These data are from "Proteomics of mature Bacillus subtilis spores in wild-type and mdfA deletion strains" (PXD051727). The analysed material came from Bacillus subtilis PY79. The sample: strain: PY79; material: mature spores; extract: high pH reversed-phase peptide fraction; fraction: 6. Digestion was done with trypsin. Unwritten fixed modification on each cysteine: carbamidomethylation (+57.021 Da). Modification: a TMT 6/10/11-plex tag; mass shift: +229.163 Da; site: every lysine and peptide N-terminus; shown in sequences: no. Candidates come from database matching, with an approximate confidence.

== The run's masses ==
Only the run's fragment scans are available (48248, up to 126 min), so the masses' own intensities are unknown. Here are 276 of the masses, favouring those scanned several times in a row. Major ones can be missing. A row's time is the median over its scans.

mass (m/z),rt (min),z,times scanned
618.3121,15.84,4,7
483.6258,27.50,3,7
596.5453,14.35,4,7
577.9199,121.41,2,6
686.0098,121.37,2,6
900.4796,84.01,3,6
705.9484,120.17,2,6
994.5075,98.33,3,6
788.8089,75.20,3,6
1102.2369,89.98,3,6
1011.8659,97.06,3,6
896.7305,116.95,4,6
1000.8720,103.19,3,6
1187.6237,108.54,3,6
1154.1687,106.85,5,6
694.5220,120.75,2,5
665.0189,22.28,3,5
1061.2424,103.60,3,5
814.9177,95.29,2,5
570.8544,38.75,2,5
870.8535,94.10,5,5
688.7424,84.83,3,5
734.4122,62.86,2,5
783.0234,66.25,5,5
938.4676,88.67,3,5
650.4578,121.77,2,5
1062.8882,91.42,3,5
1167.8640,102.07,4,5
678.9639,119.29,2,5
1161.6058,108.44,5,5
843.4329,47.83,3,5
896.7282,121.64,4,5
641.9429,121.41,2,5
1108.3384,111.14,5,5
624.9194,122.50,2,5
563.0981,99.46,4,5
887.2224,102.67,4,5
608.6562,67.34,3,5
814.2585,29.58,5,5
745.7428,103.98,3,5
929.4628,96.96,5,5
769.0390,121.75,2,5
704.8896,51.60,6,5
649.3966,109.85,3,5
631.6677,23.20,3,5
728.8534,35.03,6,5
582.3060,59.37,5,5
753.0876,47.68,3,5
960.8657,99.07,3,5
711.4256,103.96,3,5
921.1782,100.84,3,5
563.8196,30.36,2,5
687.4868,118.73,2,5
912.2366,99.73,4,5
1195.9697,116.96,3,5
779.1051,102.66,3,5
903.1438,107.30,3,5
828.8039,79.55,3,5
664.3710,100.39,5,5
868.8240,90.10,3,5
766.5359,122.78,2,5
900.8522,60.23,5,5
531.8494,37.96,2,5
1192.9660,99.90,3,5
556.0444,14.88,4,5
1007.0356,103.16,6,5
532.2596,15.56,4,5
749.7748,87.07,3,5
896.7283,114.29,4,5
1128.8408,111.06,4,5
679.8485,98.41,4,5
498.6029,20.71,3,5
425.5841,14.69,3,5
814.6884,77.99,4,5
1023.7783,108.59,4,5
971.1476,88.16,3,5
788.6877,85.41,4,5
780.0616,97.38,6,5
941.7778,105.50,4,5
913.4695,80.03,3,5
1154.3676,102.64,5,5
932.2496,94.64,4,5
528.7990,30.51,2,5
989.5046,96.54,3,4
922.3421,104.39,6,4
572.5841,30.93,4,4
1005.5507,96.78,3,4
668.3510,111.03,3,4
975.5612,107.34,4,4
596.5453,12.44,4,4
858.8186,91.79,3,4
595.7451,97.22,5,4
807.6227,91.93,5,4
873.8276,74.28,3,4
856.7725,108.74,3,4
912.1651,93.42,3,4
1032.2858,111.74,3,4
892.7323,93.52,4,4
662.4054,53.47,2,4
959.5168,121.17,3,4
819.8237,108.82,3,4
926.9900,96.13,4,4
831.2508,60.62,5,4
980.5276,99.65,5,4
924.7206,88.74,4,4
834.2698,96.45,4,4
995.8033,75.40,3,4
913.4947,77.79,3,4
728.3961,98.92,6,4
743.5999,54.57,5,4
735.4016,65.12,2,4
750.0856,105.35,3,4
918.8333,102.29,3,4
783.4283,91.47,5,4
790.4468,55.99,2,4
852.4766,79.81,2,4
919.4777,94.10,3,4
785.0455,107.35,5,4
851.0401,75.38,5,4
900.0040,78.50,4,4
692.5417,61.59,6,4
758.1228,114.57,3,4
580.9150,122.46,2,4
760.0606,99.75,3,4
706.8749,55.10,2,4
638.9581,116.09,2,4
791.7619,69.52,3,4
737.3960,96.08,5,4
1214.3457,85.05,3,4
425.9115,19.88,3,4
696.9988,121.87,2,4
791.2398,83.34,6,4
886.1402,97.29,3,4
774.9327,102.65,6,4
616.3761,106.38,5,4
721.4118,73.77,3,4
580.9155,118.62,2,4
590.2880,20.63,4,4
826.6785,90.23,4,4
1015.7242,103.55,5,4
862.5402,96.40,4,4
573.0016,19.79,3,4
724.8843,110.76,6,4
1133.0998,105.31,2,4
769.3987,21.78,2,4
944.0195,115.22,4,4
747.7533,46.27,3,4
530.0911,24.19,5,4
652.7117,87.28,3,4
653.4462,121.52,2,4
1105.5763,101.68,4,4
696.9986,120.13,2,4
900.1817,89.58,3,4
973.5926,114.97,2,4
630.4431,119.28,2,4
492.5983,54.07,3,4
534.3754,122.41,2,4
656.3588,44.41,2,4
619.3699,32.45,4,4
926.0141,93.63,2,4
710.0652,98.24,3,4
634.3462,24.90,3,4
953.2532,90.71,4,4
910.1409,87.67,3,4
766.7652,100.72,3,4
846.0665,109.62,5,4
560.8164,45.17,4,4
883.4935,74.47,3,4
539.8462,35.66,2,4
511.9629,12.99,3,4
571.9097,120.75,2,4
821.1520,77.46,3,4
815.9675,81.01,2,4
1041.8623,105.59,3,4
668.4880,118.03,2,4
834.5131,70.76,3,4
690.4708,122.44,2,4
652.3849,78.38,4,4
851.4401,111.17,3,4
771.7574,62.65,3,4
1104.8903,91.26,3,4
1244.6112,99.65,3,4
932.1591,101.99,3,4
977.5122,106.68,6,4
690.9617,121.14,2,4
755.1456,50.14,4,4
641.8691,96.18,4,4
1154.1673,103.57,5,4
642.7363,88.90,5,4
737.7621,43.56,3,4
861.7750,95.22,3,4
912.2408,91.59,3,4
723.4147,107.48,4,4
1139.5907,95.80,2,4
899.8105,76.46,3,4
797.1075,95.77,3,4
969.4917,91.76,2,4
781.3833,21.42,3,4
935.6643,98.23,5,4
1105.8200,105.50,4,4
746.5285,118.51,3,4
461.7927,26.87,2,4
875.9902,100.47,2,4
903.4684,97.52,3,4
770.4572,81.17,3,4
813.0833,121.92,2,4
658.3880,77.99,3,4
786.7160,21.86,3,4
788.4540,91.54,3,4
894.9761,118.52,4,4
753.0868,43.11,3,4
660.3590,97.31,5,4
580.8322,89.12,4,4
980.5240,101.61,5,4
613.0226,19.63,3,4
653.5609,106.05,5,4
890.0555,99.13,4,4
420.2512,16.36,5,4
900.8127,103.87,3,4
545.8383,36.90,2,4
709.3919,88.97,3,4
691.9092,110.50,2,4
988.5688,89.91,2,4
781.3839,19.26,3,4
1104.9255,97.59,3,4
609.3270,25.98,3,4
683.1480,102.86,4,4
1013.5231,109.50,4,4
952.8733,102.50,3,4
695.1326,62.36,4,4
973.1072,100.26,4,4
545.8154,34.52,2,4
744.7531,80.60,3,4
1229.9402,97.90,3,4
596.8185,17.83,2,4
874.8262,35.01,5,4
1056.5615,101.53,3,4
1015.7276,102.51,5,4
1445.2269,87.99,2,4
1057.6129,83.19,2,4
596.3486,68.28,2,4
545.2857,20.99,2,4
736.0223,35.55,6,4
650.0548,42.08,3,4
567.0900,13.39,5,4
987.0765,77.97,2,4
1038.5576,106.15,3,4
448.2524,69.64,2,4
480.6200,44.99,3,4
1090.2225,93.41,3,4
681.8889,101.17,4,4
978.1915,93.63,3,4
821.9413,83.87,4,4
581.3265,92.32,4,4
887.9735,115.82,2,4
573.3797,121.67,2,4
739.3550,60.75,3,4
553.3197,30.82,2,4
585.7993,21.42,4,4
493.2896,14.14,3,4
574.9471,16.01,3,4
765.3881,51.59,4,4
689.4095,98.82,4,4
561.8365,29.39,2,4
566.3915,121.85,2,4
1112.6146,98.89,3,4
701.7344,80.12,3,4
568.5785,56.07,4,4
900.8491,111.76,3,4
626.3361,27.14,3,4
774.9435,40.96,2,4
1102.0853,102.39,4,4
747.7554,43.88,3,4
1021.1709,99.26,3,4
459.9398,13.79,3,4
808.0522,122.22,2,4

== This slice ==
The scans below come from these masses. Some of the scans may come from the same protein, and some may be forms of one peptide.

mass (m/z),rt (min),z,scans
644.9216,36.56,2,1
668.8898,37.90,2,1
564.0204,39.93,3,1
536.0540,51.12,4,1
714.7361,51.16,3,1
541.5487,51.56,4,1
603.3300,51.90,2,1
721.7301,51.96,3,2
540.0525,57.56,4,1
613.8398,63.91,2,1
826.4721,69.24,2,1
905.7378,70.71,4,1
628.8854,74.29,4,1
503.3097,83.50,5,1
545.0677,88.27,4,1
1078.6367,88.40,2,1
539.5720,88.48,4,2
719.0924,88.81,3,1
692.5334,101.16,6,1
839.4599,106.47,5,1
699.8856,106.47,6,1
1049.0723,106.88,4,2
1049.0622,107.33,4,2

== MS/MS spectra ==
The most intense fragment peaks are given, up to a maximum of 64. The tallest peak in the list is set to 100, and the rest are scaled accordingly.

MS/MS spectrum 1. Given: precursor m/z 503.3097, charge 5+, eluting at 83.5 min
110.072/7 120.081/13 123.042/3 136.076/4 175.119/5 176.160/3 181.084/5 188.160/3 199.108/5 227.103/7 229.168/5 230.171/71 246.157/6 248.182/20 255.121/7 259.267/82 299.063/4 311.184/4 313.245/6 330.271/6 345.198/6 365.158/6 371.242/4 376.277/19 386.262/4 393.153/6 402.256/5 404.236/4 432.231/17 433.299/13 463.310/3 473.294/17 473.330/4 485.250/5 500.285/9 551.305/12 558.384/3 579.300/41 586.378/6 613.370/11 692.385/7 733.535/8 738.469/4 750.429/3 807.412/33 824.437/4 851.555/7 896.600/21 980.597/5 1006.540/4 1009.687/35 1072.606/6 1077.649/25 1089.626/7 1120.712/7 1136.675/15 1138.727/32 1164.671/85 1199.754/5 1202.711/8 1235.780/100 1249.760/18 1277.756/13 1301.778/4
Assignment: DSFLDKLPELYKK [near certain, 99%]
Peak identities:
y1: 376.277
y2: 733.535
y3: 896.600
y4: 1009.687
y5: 1138.727
y6: 1235.780
b1: 345.198
b2: 432.231
b3: 579.300
b4: 692.385
b5: 807.412
b6: 1164.671
b7: 1277.756
y5-H2O: 1120.712
a2: 404.236
a3: 551.305
a6: 1136.675
a7: 1249.760
int. PE-CO: 199.108
int. PE: 227.103
int. DK: 473.294
int. LDK: 586.378
Imm-F: 120.081
Imm-Y: 136.076
whole tag: 230.171

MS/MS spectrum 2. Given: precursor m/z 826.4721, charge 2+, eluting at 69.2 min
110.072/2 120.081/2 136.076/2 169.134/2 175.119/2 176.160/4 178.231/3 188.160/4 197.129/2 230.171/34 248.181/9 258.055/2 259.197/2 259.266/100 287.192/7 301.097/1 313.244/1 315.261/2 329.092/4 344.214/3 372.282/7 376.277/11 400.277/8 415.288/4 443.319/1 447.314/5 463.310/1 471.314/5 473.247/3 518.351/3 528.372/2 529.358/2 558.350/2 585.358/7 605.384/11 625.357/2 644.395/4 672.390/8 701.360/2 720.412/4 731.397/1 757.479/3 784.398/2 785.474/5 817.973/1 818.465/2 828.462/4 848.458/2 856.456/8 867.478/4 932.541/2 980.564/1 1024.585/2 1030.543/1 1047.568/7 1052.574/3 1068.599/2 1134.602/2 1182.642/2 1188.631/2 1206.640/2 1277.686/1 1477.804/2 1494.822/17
Assignment: GLANSLFDSAAK [near certain, 99%]
Peak identities:
y1: 376.277
y2: 447.314
y3: 518.351
y4: 605.384
y5: 720.412
y6: 867.478
y7: 980.564
b1: 287.192
b2: 400.277
b3: 471.314
b4: 585.358
b5: 672.390
b6: 785.474
b7: 932.541
b8: 1047.568
b9: 1134.602
b8-NH3: 1030.543
a1: 259.197
a2: 372.282
a3: 443.319
a5: 644.395
a6: 757.479
Imm-F: 120.081
whole tag: 230.171

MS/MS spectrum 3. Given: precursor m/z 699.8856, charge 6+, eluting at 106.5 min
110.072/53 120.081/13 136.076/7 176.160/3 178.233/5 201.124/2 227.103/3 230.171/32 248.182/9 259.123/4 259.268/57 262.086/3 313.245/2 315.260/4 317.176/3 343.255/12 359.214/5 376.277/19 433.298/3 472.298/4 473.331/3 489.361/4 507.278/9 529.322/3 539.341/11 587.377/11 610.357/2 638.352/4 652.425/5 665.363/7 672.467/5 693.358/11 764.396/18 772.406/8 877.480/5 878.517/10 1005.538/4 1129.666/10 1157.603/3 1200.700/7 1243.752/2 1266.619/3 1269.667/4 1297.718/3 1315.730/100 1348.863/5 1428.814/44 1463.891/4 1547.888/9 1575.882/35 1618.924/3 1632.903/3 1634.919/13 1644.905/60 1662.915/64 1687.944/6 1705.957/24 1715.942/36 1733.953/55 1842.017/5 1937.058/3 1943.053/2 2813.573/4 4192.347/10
Assignment: YNWALQNM[Oxidation]ISVEESKDSFLDKLPELYK at M+1 [very likely, 90%]
Peak identities:
y1: 376.277
y2: 539.341
y3: 652.425
y5: 878.517
y7: 1348.863
y8: 1463.891
b2: 507.278
b3: 693.358
b4: 764.396
b5: 877.480
b6: 1005.538
b8: 1266.619
a3: 665.363
Imm-F: 120.081
Imm-Y: 136.076
whole tag: 230.171

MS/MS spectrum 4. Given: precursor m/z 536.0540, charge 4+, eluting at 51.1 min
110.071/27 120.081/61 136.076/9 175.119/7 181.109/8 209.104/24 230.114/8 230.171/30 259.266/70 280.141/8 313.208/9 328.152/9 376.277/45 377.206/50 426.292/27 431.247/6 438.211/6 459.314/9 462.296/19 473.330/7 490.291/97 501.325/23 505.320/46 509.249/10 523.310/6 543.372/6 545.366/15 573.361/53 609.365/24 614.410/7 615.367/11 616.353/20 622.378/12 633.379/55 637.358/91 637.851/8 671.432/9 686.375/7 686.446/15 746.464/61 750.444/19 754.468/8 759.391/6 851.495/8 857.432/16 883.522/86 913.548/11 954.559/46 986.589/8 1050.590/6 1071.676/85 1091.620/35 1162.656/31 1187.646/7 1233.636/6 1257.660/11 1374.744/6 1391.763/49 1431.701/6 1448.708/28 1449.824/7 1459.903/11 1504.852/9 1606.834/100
Assignment: M[Oxidation]LFITQAHAHLQEK [near certain, 99%]
Peak identities:
y1: 376.277
y2: 505.320
y3: 633.379
y4: 746.464
y5: 883.522
y6: 954.559
y7: 1091.620
y8: 1162.656
y10: 1391.763
y11: 1504.852
b1: 377.206
b2: 490.291
b3: 637.358
b4: 750.444
b5: 851.495
b7: 1050.590
b8: 1187.646
y3-H2O: 615.367
y3-NH3: 616.353
y10-NH3: 1374.744
b2-CH4SO: 426.292
b3-CH4SO: 573.361
b4-CH4SO: 686.446
b7-CH4SO: 986.589
a2: 462.296
a3: 609.365
int. AH-CO: 181.109
int. AH: 209.104
int. TQ: 230.114
int. AHA: 280.141
int. TQAH: 438.211
Imm-H: 110.071
Imm-F: 120.081
whole tag: 230.171
Probably mixed in: TGLIGTM[Oxidation]YM[Oxidation]K, charge 3, m/z 535.63; its peaks: b3 501.325, y2 523.310, b4 614.410, b5 671.432, y3 686.375

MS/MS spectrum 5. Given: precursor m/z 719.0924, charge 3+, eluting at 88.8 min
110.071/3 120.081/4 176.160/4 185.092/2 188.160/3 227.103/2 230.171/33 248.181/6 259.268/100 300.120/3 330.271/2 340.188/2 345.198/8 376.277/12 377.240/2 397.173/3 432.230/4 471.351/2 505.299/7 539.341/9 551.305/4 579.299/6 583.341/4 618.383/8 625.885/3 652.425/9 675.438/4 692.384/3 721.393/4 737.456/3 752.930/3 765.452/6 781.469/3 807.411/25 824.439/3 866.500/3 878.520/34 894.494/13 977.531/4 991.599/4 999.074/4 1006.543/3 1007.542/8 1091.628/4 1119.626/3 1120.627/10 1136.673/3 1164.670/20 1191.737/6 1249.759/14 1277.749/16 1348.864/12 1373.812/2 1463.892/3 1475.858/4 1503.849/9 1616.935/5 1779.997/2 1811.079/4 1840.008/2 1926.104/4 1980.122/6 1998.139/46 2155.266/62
Compared with scan 1, the neutral mass is about 357.26 Da lighter. Recurring here: that scan's b1, b2, b3, b4, b5, b6, b7 and y1. Moved by the same mass: scan 1's y3 to 539.341 (y2 here), y4 to 652.425 (y3 here), y5 to 781.469 (y4 here), y6 to 878.520 (y5 here).
Assignment: DSFLDKLPELYK [near certain, 99%]
Peak identities:
y1: 376.277
y2: 539.341
y3: 652.425
y4: 781.469
y5: 878.520
y6: 991.599
y7: 1348.864
y8: 1463.892
y11: 1811.079
b1: 345.198
b2: 432.230
b3: 579.299
b4: 692.384
b5: 807.411
b6: 1164.670
b7: 1277.749
b9: 1503.849
b10: 1616.935
b11: 1779.997
a3: 551.305
a6: 1136.673
a7: 1249.759
a9: 1475.858
parent: 2155.266
int. LPE: 340.188
Imm-F: 120.081
whole tag: 230.171

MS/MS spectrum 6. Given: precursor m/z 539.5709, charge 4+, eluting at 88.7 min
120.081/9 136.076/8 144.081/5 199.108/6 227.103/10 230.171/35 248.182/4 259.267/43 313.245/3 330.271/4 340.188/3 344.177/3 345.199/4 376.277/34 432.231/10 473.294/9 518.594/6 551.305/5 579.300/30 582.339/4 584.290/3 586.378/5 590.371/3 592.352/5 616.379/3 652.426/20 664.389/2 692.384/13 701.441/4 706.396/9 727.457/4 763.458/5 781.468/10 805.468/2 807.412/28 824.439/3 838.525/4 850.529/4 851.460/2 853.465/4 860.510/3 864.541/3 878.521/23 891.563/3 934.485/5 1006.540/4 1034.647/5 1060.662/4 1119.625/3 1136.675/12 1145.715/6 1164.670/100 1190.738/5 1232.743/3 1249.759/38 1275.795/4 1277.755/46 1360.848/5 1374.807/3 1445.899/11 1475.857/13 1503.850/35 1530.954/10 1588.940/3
Same neutral mass as scan 5, in a different charge state and at about the same time. Shared peaks include scan 5's b5, b6, b7, b9, y1, y3, y4 and y5.
Assignment: DSFLDKLPELYK [near certain, 99%]
Peak identities:
y1: 376.277
y3: 652.426
y4: 781.468
y5: 878.521
b1: 345.199
b2: 432.231
b3: 579.300
b4: 692.384
b5: 807.412
b6: 1164.670
b7: 1277.755
b8: 1374.807
b9: 1503.850
y4-H2O: 763.458
y5-H2O: 860.510
a3: 551.305
a4: 664.389
a6: 1136.675
a7: 1249.759
a9: 1475.857
int. PE-CO: 199.108
int. PE: 227.103
int. LPE: 340.188
int. DK: 473.294
int. LDK: 586.378
Imm-F: 120.081
Imm-Y: 136.076
whole tag: 230.171

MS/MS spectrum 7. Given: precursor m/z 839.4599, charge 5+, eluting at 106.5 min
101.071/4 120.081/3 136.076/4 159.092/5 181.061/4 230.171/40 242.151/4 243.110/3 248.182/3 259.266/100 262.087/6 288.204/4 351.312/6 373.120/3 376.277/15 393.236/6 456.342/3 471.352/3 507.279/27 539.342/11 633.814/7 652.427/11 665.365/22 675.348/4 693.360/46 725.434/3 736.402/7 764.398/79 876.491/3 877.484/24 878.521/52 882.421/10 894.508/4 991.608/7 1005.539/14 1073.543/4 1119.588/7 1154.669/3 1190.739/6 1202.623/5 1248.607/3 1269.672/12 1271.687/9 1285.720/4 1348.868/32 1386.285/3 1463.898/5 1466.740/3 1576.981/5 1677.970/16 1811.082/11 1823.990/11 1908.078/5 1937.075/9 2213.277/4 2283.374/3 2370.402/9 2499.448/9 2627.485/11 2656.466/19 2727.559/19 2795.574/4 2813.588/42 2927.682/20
Relative to scan 5, the neutral mass is about 2038.01 Da heavier. The peaks in common include that scan's y1, y2, y3, y5, y6, y7, y8 and y11.
Assignment: YNWALQNM[Oxidation]ISVEESKDSFLDKLPELYK [near certain, 99%]
Peak identities:
y1: 376.277
y2: 539.342
y3: 652.427
y5: 878.521
y6: 991.608
y7: 1348.868
y8: 1463.898
y9: 1576.981
y11: 1811.082
y13: 2283.374
y14: 2370.402
y15: 2499.448
y17: 2727.559
y19: 2927.682
b1: 393.236
b2: 507.279
b3: 693.360
b4: 764.398
b5: 877.484
b6: 1005.539
b7: 1119.588
b10: 1466.740
b3-H2O: 675.348
b8-CH4SO: 1202.623
b8-H2O: 1248.607
a3: 665.365
a4: 736.402
int. LQ: 242.151
int. QN: 243.110
int. NM[Oxidation]: 262.087
int. KL: 471.352
Imm-Q: 101.071
Imm-F: 120.081
Imm-Y: 136.076
Imm-W: 159.092
whole tag: 230.171

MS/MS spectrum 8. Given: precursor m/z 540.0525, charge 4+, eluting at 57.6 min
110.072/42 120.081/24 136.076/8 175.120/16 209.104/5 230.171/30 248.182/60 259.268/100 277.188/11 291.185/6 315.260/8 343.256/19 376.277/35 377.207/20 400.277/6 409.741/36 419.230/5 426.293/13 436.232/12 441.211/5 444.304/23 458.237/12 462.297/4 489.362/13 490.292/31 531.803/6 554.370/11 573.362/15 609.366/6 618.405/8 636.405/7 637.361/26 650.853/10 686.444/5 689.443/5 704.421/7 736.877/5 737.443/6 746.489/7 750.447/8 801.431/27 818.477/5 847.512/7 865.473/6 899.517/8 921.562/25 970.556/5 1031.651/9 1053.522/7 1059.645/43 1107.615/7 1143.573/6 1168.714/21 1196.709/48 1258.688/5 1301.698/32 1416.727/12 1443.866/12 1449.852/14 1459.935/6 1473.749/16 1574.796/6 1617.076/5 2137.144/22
Compared with scan 4, the neutral mass is about 15.99 Da heavier. Recurring here: scan 4's b1, b2, b3, b4 and y1. Shifted by that mass: scan 4's y5 to 899.517, y6 to 970.556, y7 to 1107.615.
Assignment: M[Oxidation]LFITQAHAH[Oxidation]LQEK [likely, 70%]
Peak identities:
y1: 376.277
y5: 899.517
y6: 970.556
y7: 1107.615
b1: 377.207
b2: 490.292
b3: 637.361
b4: 750.447
b9: 1258.688
b2-CH4SO: 426.293
b3-CH4SO: 573.362
b4-CH4SO: 686.444
a2: 462.297
a3: 609.366
Imm-H: 110.072
Imm-F: 120.081
whole tag: 230.171

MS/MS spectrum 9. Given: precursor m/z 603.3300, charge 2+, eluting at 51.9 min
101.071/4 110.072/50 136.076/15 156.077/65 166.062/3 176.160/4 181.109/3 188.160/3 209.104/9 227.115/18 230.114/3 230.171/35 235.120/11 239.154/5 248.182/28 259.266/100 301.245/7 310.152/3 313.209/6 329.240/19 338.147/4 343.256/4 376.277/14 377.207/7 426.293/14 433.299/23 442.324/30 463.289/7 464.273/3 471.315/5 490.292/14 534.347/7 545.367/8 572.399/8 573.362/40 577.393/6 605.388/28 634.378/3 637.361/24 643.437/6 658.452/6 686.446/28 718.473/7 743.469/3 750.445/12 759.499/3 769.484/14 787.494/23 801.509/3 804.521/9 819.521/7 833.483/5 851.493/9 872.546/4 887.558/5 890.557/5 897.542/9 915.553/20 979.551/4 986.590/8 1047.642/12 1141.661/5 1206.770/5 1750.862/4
Compared with scan 4, this peptide measures about 935.54 Da lighter. Shared peaks include scan 4's b1, b2, b3, b4 and b5. Shifted by that mass: that scan's y7 to 156.077 (y1 here), y8 to 227.115 (y2 here).
Assignment: M[Oxidation]LFITQAH [near certain, 99%]
Peak identities:
y1: 156.077
y2: 227.115
b1: 377.207
b2: 490.292
b3: 637.361
b4: 750.445
b5: 851.493
b6: 979.551
y2-H2O: 209.104
y3-NH3: 338.147
b2-CH4SO: 426.293
b3-CH4SO: 573.362
b4-CH4SO: 686.446
b5-CH4SO: 787.494
b5-H2O: 833.483
b6-CH4SO: 915.553
b7-CH4SO: 986.590
Imm-Q: 101.071
Imm-H: 110.072
whole tag: 230.171

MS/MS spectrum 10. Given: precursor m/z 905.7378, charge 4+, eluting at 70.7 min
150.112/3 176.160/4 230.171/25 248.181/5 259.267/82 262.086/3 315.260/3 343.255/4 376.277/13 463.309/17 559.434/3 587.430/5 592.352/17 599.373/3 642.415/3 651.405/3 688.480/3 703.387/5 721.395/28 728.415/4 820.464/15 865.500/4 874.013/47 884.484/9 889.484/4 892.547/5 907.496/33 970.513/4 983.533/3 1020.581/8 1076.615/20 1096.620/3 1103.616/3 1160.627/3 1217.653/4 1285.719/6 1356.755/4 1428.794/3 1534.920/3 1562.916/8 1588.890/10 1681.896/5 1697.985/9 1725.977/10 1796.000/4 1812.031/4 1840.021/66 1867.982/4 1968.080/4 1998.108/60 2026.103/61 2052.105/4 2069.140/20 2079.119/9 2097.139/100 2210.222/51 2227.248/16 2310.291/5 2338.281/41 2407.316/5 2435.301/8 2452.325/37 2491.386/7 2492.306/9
Assignment: KTWSDEKYNWALQNM[Oxidation]ISVEESK at M+1 [very likely, 95%]
Peak identities:
y1: 376.277
y2: 463.309
y3: 592.352
y4: 721.395
y5: 820.464
y6: 907.496
y7: 1020.581
b1: 587.430
b2: 688.480
b5: 1076.615
b7: 1562.916
b8: 1725.977
b9: 1840.021
b10: 2026.103
b11: 2097.139
b12: 2210.222
b13: 2338.281
b14: 2452.325
y4-H2O: 703.387
y6-H2O: 889.484
y8-CH4SO: 1103.616
b11-H2O: 2079.119
b12-H2O²⁺: 1096.620
b14-NH3: 2435.301
b14-H2O²⁺: 1217.653
a1: 559.434
a7: 1534.920
a8: 1697.985
a9: 1812.031
a10: 1998.108
a11: 2069.140
a13: 2310.291
int. NM[Oxidation]: 262.086
whole tag: 230.171

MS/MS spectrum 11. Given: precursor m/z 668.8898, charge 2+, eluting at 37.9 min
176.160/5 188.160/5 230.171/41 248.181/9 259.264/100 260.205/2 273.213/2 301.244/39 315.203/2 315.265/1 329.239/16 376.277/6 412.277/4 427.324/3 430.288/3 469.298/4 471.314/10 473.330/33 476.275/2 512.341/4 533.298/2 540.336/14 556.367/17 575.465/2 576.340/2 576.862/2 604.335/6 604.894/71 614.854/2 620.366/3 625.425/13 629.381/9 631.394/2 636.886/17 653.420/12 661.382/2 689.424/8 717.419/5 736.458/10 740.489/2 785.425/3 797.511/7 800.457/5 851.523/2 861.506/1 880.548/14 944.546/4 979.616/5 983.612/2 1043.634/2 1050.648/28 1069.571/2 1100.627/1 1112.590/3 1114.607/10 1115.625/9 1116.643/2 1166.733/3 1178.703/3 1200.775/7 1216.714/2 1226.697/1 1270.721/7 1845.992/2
Assignment: VM[Oxidation]GAIM[Oxidation]PK [near certain, 99%]
Peak identities:
y1: 376.277
y2: 473.330
y3: 620.366
y6: 861.506
b1: 329.239
b2: 476.275
b3: 533.298
b4: 604.335
b5: 717.419
y3-CH4SO: 556.367
y5-CH4SO: 740.489
y6-CH4SO: 797.511
y7-CH4SO: 944.546
b2-CH4SO: 412.277
b3-CH4SO: 469.298
b4-CH4SO: 540.336
b5-CH4SO: 653.420
b6-CH4SO: 800.457
a1: 301.244
a4: 576.340
a5: 689.424
whole tag: 230.171

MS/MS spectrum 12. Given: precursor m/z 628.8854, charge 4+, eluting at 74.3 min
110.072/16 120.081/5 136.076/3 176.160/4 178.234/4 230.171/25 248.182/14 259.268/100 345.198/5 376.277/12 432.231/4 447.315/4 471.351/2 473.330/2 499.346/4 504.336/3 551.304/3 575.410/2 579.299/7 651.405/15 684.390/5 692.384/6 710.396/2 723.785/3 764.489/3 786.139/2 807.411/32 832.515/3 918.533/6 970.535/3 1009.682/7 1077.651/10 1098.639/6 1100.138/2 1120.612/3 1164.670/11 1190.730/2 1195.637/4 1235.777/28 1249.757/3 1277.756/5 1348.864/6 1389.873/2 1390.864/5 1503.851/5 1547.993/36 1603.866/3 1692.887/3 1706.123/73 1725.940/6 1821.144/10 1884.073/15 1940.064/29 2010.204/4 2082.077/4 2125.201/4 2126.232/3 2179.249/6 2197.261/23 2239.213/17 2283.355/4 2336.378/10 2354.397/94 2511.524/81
Same neutral mass as scan 1, in a different charge state, but 9 min earlier. Shared peaks include scan 1's b3, b4, b5, b6, b7, y1, y4 and y6.
Assignment: DSFLDKLPELYKK [near certain, 99%]
Peak identities:
y1: 376.277
y4: 1009.682
y6: 1235.777
y7: 1348.864
y8: 1706.123
y9: 1821.144
b1: 345.198
b2: 432.231
b3: 579.299
b4: 692.384
b5: 807.411
b6: 1164.670
b7: 1277.756
b9: 1503.851
a3: 551.304
a7: 1249.757
Imm-F: 120.081
Imm-Y: 136.076
whole tag: 230.171

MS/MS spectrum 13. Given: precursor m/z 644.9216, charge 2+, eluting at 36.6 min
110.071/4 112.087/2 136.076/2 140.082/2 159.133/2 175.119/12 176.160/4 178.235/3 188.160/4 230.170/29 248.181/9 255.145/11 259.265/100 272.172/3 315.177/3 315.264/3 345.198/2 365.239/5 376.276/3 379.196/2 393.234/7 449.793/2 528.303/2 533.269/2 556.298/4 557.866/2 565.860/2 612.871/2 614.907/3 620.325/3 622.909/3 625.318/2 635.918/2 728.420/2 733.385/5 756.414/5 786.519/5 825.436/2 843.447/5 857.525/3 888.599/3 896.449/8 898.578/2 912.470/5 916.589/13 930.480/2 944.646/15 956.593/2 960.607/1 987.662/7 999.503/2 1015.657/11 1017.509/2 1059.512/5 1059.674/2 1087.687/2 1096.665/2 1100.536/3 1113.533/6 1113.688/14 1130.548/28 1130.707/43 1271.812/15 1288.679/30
Assignment: DKLTVVR [very likely, 90%]
Peak identities:
y1: 175.119
y6: 944.646
b1: 345.198
b4: 916.589
b5: 1015.657
b6²⁺: 557.866
b4-H2O: 898.578
b4-H2O²⁺: 449.793
a4: 888.599
a5: 987.662
parent-H2O²⁺: 635.918
Imm-R-NH3: 112.087
whole tag: 230.170

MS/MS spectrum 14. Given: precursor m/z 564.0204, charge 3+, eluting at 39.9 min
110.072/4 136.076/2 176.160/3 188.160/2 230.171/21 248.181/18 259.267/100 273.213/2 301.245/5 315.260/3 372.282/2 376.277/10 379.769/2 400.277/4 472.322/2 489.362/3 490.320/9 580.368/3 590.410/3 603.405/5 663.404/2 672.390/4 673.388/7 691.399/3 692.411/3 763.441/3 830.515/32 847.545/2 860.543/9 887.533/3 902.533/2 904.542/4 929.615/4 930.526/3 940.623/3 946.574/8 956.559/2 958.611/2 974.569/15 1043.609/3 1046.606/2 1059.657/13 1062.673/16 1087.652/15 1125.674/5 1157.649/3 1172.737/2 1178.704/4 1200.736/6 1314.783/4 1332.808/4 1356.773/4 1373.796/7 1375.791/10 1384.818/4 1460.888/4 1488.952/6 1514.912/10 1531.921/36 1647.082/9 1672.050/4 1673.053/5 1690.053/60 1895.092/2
Assignment: GKADGSLINK [near certain, 99%]
Peak identities:
y1: 376.277
y2: 490.320
y3: 603.405
y6: 860.543
y8: 1046.606
b4: 830.515
b5: 887.533
b6: 974.569
b7: 1087.652
b8: 1200.736
b9: 1314.783
b6-H2O: 956.559
a6: 946.574
a7: 1059.657
a8: 1172.737
parent: 1690.053
whole tag: 230.171

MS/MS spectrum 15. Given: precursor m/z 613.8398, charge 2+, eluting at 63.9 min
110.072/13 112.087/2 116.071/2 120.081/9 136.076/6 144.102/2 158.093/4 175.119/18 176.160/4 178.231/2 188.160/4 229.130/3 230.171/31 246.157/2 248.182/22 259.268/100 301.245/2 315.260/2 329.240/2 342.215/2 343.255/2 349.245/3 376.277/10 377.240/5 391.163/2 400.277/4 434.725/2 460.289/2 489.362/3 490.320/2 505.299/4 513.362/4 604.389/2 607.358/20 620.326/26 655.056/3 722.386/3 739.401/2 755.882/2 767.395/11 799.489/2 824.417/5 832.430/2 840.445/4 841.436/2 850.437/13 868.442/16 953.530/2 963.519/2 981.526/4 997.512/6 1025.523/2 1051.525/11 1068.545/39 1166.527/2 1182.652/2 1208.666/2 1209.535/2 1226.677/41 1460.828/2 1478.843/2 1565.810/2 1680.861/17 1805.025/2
Assignment: FQDFTLAR [near certain, 99%]
Peak identities:
y1: 175.119
y2: 246.157
y4: 460.289
y5: 607.358
y6: 722.386
y7: 850.437
b1: 377.240
b2: 505.299
b3: 620.326
b4: 767.395
b5: 868.442
b6: 981.526
y1-NH3: 158.093
y2-NH3: 229.130
y3-NH3: 342.215
y7-H2O: 832.430
b6-H2O: 963.519
a1: 349.245
a4: 739.401
a5: 840.445
a6: 953.530
parent: 1226.677
int. QDF: 391.163
Imm-R-NH3: 112.087
Imm-F: 120.081
whole tag: 230.171

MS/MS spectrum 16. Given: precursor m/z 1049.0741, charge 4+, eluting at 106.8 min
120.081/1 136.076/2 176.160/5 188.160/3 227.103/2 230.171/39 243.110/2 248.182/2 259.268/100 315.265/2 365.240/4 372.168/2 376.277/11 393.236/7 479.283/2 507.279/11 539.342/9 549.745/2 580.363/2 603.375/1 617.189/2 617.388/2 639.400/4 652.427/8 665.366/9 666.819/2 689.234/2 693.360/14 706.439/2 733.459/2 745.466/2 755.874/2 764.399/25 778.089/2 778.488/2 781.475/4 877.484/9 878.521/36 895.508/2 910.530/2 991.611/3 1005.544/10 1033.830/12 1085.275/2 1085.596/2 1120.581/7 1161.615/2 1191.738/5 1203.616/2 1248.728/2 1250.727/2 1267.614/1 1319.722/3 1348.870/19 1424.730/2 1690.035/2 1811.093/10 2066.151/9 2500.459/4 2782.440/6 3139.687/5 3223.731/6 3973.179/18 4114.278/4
The same neutral mass as scan 7, in a different charge state and at about the same time. Shared peaks include scan 7's b6, y1, y2, y3, y5, y6, y7 and y11.
Assignment: YNWALQNM[Oxidation]ISVEESKDSFLDKLPELYK [near certain, 99%]
Peak identities:
y1: 376.277
y2: 539.342
y3: 652.427
y4: 781.475
y5: 878.521
y6: 991.611
y7: 1348.870
y11: 1811.093
b1: 393.236
b2: 507.279
b3: 693.360
b4: 764.399
b5: 877.484
b6: 1005.544
a1: 365.240
a2: 479.283
a3: 665.366
int. PE: 227.103
int. QN: 243.110
int. NWA: 372.168
Imm-F: 120.081
Imm-Y: 136.076
whole tag: 230.171

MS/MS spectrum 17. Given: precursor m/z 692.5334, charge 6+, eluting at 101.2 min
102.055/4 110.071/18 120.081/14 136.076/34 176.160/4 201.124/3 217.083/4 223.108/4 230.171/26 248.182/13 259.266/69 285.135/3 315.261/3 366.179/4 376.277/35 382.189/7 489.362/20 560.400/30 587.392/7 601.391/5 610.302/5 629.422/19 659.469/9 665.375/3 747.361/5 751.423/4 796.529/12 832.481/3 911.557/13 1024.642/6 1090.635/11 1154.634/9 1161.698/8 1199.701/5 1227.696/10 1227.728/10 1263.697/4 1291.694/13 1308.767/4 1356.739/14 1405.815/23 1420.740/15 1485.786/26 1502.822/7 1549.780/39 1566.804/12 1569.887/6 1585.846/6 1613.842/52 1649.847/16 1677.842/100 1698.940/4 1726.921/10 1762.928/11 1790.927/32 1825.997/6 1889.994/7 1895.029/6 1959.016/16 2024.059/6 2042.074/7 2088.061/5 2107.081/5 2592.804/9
Assignment: M[Oxidation]YQKEHEEQIVSEILSYYPFHIDHVALK [very likely, 90%]
Peak identities:
y1: 376.277
y2: 489.362
y3: 560.400
y4: 659.469
y5: 796.529
y6: 911.557
y7: 1024.642
y8: 1161.698
y9: 1308.767
y10: 1405.815
b5: 1154.634
b6: 1291.694
b7: 1420.740
b8: 1549.780
b9: 1677.842
b10: 1790.927
b11: 1889.994
y21-H2O²⁺: 1356.739
b5-CH4SO: 1090.635
b6-CH4SO: 1227.696
b8-CH4SO: 1485.786
b9-CH4SO: 1613.842
b10-CH4SO: 1726.921
b11-CH4SO: 1825.997
b12-H2O: 1959.016
b13-CH4SO: 2042.074
b13-H2O: 2088.061
a6: 1263.697
a9: 1649.847
a10: 1762.928
int. LS: 201.124
int. SE: 217.083
int. FH: 285.135
int. HID: 366.179
int. PFH: 382.189
int. PFHID: 610.302
int. PFHIDH: 747.361
Imm-E: 102.055
Imm-H: 110.071
Imm-F: 120.081
Imm-Y: 136.076
whole tag: 230.171

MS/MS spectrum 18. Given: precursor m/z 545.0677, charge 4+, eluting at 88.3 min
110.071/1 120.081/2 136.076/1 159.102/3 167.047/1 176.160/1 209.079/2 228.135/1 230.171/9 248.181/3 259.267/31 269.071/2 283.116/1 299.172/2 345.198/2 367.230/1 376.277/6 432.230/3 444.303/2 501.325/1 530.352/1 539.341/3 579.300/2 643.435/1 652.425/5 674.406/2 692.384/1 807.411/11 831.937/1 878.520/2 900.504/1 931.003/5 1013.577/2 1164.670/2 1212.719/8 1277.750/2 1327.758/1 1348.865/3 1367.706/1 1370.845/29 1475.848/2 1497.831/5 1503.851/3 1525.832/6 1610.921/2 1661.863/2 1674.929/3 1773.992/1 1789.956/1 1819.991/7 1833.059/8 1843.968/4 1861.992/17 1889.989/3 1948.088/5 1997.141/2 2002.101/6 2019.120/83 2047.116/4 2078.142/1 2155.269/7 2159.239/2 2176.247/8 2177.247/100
Against scan 5, this peptide measures about 21.99 Da heavier. Shared peaks include that scan's b3, b4, b5, b6, b7, y1, y2 and y3. Moved by the same mass: that scan's b9 to 1525.832, y5 to 900.504, y7 to 1370.845, y11 to 1833.059.
Assignment: DSFLDKLPELYK with a sodium ion in place of a proton (+21.982 Da); the site is not settled [very likely, 90%]
Peak identities:
y1: 376.277
y2: 539.341
y3: 652.425
y5: 900.504
y7: 1370.845
y11: 1833.059
b1: 345.198
b2: 432.230
b3: 579.300
b4: 692.384
b5: 807.411
b6: 1164.670
b7: 1277.750
b9: 1525.832
a9: 1497.831
parent: 2177.247
Imm-F: 120.081
Imm-Y: 136.076
whole tag: 230.171

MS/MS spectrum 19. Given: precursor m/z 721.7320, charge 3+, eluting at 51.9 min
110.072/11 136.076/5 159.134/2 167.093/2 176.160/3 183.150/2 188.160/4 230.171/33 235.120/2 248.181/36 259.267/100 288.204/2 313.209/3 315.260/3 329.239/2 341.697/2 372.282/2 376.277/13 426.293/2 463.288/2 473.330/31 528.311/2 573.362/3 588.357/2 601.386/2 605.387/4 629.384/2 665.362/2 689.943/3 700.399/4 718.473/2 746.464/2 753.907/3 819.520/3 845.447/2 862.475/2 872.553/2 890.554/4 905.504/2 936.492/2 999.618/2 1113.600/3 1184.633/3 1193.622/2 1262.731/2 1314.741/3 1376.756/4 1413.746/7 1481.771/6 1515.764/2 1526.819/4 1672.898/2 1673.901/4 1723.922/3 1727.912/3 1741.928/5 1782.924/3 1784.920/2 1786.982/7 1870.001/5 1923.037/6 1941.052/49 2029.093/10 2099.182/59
Assignment: M[Oxidation]LFITQAHAHLQEK + a sodium ion in place of a proton (+21.982 Da) (site open) [toss-up, 40%]
Peak identities:
y1: 376.277
y5: 905.504
y7: 1113.600
y8: 1184.633
y10: 1413.746
y11: 1526.819
y12: 1673.901
y13: 1786.982
b2-CH4SO: 426.293
b3-CH4SO: 573.362
b13-CH4SO: 1723.922
parent-CH4SO³⁺: 700.399
Imm-H: 110.072
whole tag: 230.171

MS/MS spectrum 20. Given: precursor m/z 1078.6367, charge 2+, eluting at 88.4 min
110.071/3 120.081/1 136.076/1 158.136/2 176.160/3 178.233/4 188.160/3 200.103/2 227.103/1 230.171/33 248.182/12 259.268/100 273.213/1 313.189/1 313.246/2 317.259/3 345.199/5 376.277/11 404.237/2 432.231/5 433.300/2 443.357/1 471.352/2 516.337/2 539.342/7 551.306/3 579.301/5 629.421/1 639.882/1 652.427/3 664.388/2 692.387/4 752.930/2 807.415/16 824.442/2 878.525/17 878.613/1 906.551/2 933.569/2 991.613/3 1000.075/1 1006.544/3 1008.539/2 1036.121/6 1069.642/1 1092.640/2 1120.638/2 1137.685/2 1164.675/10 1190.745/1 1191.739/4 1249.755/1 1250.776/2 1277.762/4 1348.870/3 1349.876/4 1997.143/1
Assignment: DSFLDKLPELYK at M+1 [near certain, 99%]
Peak identities:
y1: 376.277
y2: 539.342
y3: 652.427
y5: 878.525
y6: 991.613
y7: 1348.870
b1: 345.199
b2: 432.231
b3: 579.301
b4: 692.387
b5: 807.415
b6: 1164.675
b7: 1277.762
a2: 404.237
a3: 551.306
a4: 664.388
Imm-F: 120.081
Imm-Y: 136.076
whole tag: 230.171
y7 isotope: 1349.876

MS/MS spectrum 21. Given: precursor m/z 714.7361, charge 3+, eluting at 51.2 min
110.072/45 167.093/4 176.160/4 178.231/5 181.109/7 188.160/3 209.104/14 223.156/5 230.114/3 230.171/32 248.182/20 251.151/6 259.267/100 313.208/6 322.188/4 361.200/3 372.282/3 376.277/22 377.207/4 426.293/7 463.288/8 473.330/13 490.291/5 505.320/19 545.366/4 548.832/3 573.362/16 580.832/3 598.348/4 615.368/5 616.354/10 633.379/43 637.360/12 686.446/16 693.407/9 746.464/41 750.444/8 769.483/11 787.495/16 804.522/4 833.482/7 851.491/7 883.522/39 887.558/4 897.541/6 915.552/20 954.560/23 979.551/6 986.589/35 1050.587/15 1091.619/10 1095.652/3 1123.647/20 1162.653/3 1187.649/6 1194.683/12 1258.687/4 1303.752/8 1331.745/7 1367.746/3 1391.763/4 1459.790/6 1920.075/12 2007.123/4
Assignment: M[Oxidation]LFITQAHAHLQEK at M+1 [near certain, 99%]
Peak identities:
y1: 376.277
y2: 505.320
y3: 633.379
y4: 746.464
y5: 883.522
y6: 954.560
y7: 1091.619
y8: 1162.653
y10: 1391.763
b1: 377.207
b2: 490.291
b3: 637.360
b4: 750.444
b5: 851.491
b6: 979.551
b7: 1050.587
b8: 1187.649
b9: 1258.687
y3-H2O: 615.368
y3-NH3: 616.354
b2-CH4SO: 426.293
b3-CH4SO: 573.362
b4-CH4SO: 686.446
b5-CH4SO: 787.495
b5-H2O: 833.482
b6-CH4SO: 915.552
b7-CH4SO: 986.589
b8-CH4SO: 1123.647
b9-CH4SO: 1194.683
b10-CH4SO: 1331.745
int. AH-CO: 181.109
int. AH: 209.104
int. HL-CO: 223.156
int. TQ: 230.114
int. HL: 251.151
int. AHL: 322.188
Imm-H: 110.072
whole tag: 230.171

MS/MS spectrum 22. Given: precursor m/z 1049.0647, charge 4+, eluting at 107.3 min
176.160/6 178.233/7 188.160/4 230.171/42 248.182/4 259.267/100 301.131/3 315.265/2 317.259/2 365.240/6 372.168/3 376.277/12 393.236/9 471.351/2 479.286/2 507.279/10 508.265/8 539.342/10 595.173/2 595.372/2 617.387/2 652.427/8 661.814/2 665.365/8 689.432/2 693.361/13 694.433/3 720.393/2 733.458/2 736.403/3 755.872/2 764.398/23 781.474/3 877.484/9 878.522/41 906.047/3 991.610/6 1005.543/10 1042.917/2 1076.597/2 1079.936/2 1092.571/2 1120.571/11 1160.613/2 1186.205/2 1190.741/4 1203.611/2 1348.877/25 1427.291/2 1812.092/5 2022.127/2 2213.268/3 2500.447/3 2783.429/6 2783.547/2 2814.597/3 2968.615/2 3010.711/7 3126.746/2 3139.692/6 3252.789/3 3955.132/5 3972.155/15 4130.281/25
Same neutral mass as scan 7, in a different charge state. Shared peaks include that scan's b5, b6, y1, y2, y3, y5, y6 and y7.
Assignment: YNWALQNM[Oxidation]ISVEESKDSFLDKLPELYK [very likely, 90%]
Peak identities:
y1: 376.277
y2: 539.342
y3: 652.427
y4: 781.474
y5: 878.522
y6: 991.610
y7: 1348.877
y11²⁺: 906.047
y18: 2814.597
b1: 393.236
b2: 507.279
b3: 693.361
b4: 764.398
b5: 877.484
b6: 1005.543
y20-CH4SO: 3010.711
a1: 365.240
a2: 479.286
a3: 665.365
a4: 736.403
int. NWA: 372.168
whole tag: 230.171

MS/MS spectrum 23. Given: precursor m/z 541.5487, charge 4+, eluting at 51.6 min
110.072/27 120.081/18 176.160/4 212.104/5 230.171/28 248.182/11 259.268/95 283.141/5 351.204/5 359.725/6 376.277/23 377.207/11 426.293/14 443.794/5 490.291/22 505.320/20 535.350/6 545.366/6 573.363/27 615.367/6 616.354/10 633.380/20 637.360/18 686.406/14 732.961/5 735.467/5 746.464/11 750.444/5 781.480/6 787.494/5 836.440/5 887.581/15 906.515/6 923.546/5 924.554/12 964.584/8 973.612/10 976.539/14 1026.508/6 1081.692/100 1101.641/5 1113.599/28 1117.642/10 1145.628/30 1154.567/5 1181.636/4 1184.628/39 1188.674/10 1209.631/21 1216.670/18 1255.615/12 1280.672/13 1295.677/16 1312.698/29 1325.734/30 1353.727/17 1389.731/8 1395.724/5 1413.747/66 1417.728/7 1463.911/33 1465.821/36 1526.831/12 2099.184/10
Assignment: unidentified

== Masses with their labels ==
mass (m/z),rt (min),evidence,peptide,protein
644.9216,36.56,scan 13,DKLTVVR,yqeY
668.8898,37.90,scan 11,VM[Oxidation]GAIM[Oxidation]PK,yqeY
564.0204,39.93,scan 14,GKADGSLINK,yqeY
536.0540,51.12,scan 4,M[Oxidation]LFITQAHAHLQEK,cotS
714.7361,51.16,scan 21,M[Oxidation]LFITQAHAHLQEK at M+1,cotS
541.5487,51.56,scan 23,unknown,-
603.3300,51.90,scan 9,M[Oxidation]LFITQAH,cotS
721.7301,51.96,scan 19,"M[Oxidation]LFITQAHAHLQEK, carrying a sodium ion in place of a proton (+21.982 Da) at an undetermined site (only a guess)","cotS, if the peptide is right"
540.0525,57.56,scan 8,M[Oxidation]LFITQAHAH[Oxidation]LQEK (uncertain),"cotS, if the peptide is right"
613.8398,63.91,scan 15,FQDFTLAR,cotS
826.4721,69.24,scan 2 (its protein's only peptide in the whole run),GLANSLFDSAAK,yybO (rests on one peptide)
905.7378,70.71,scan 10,KTWSDEKYNWALQNM[Oxidation]ISVEESK at M+1,cotS
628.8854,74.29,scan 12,DSFLDKLPELYKK,cotS
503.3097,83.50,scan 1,DSFLDKLPELYKK,cotS
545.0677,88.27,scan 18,"DSFLDKLPELYK, carrying a sodium ion in place of a proton (+21.982 Da) at an undetermined site",cotS
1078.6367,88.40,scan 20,DSFLDKLPELYK at M+1,cotS
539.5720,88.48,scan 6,DSFLDKLPELYK,cotS
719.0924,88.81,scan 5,DSFLDKLPELYK,cotS
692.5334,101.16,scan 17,M[Oxidation]YQKEHEEQIVSEILSYYPFHIDHVALK,cotS
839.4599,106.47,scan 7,YNWALQNM[Oxidation]ISVEESKDSFLDKLPELYK,cotS
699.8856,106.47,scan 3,YNWALQNM[Oxidation]ISVEESKDSFLDKLPELYK at M+1,cotS
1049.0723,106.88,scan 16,YNWALQNM[Oxidation]ISVEESKDSFLDKLPELYK,cotS
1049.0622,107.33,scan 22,YNWALQNM[Oxidation]ISVEESKDSFLDKLPELYK,cotS

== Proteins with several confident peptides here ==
- Scans 1, 3, 4, 5, 6, 7, 9, 10, 12, 15, 16, 17, 18, 20, 21 and 22: 8 peptides of Spore coat protein S (cotS, P46914). These scans cover residues 1-28, 58-71, 214-221 and 309-343 of its 351 residues. Scans 8 and 19 may belong here too.
- Scans 11, 13 and 14: 3 peptides of Uncharacterized protein YqeY (yqeY, P54464). These scans cover residues 21-27, 122-129 and 132-141 of its 148 residues.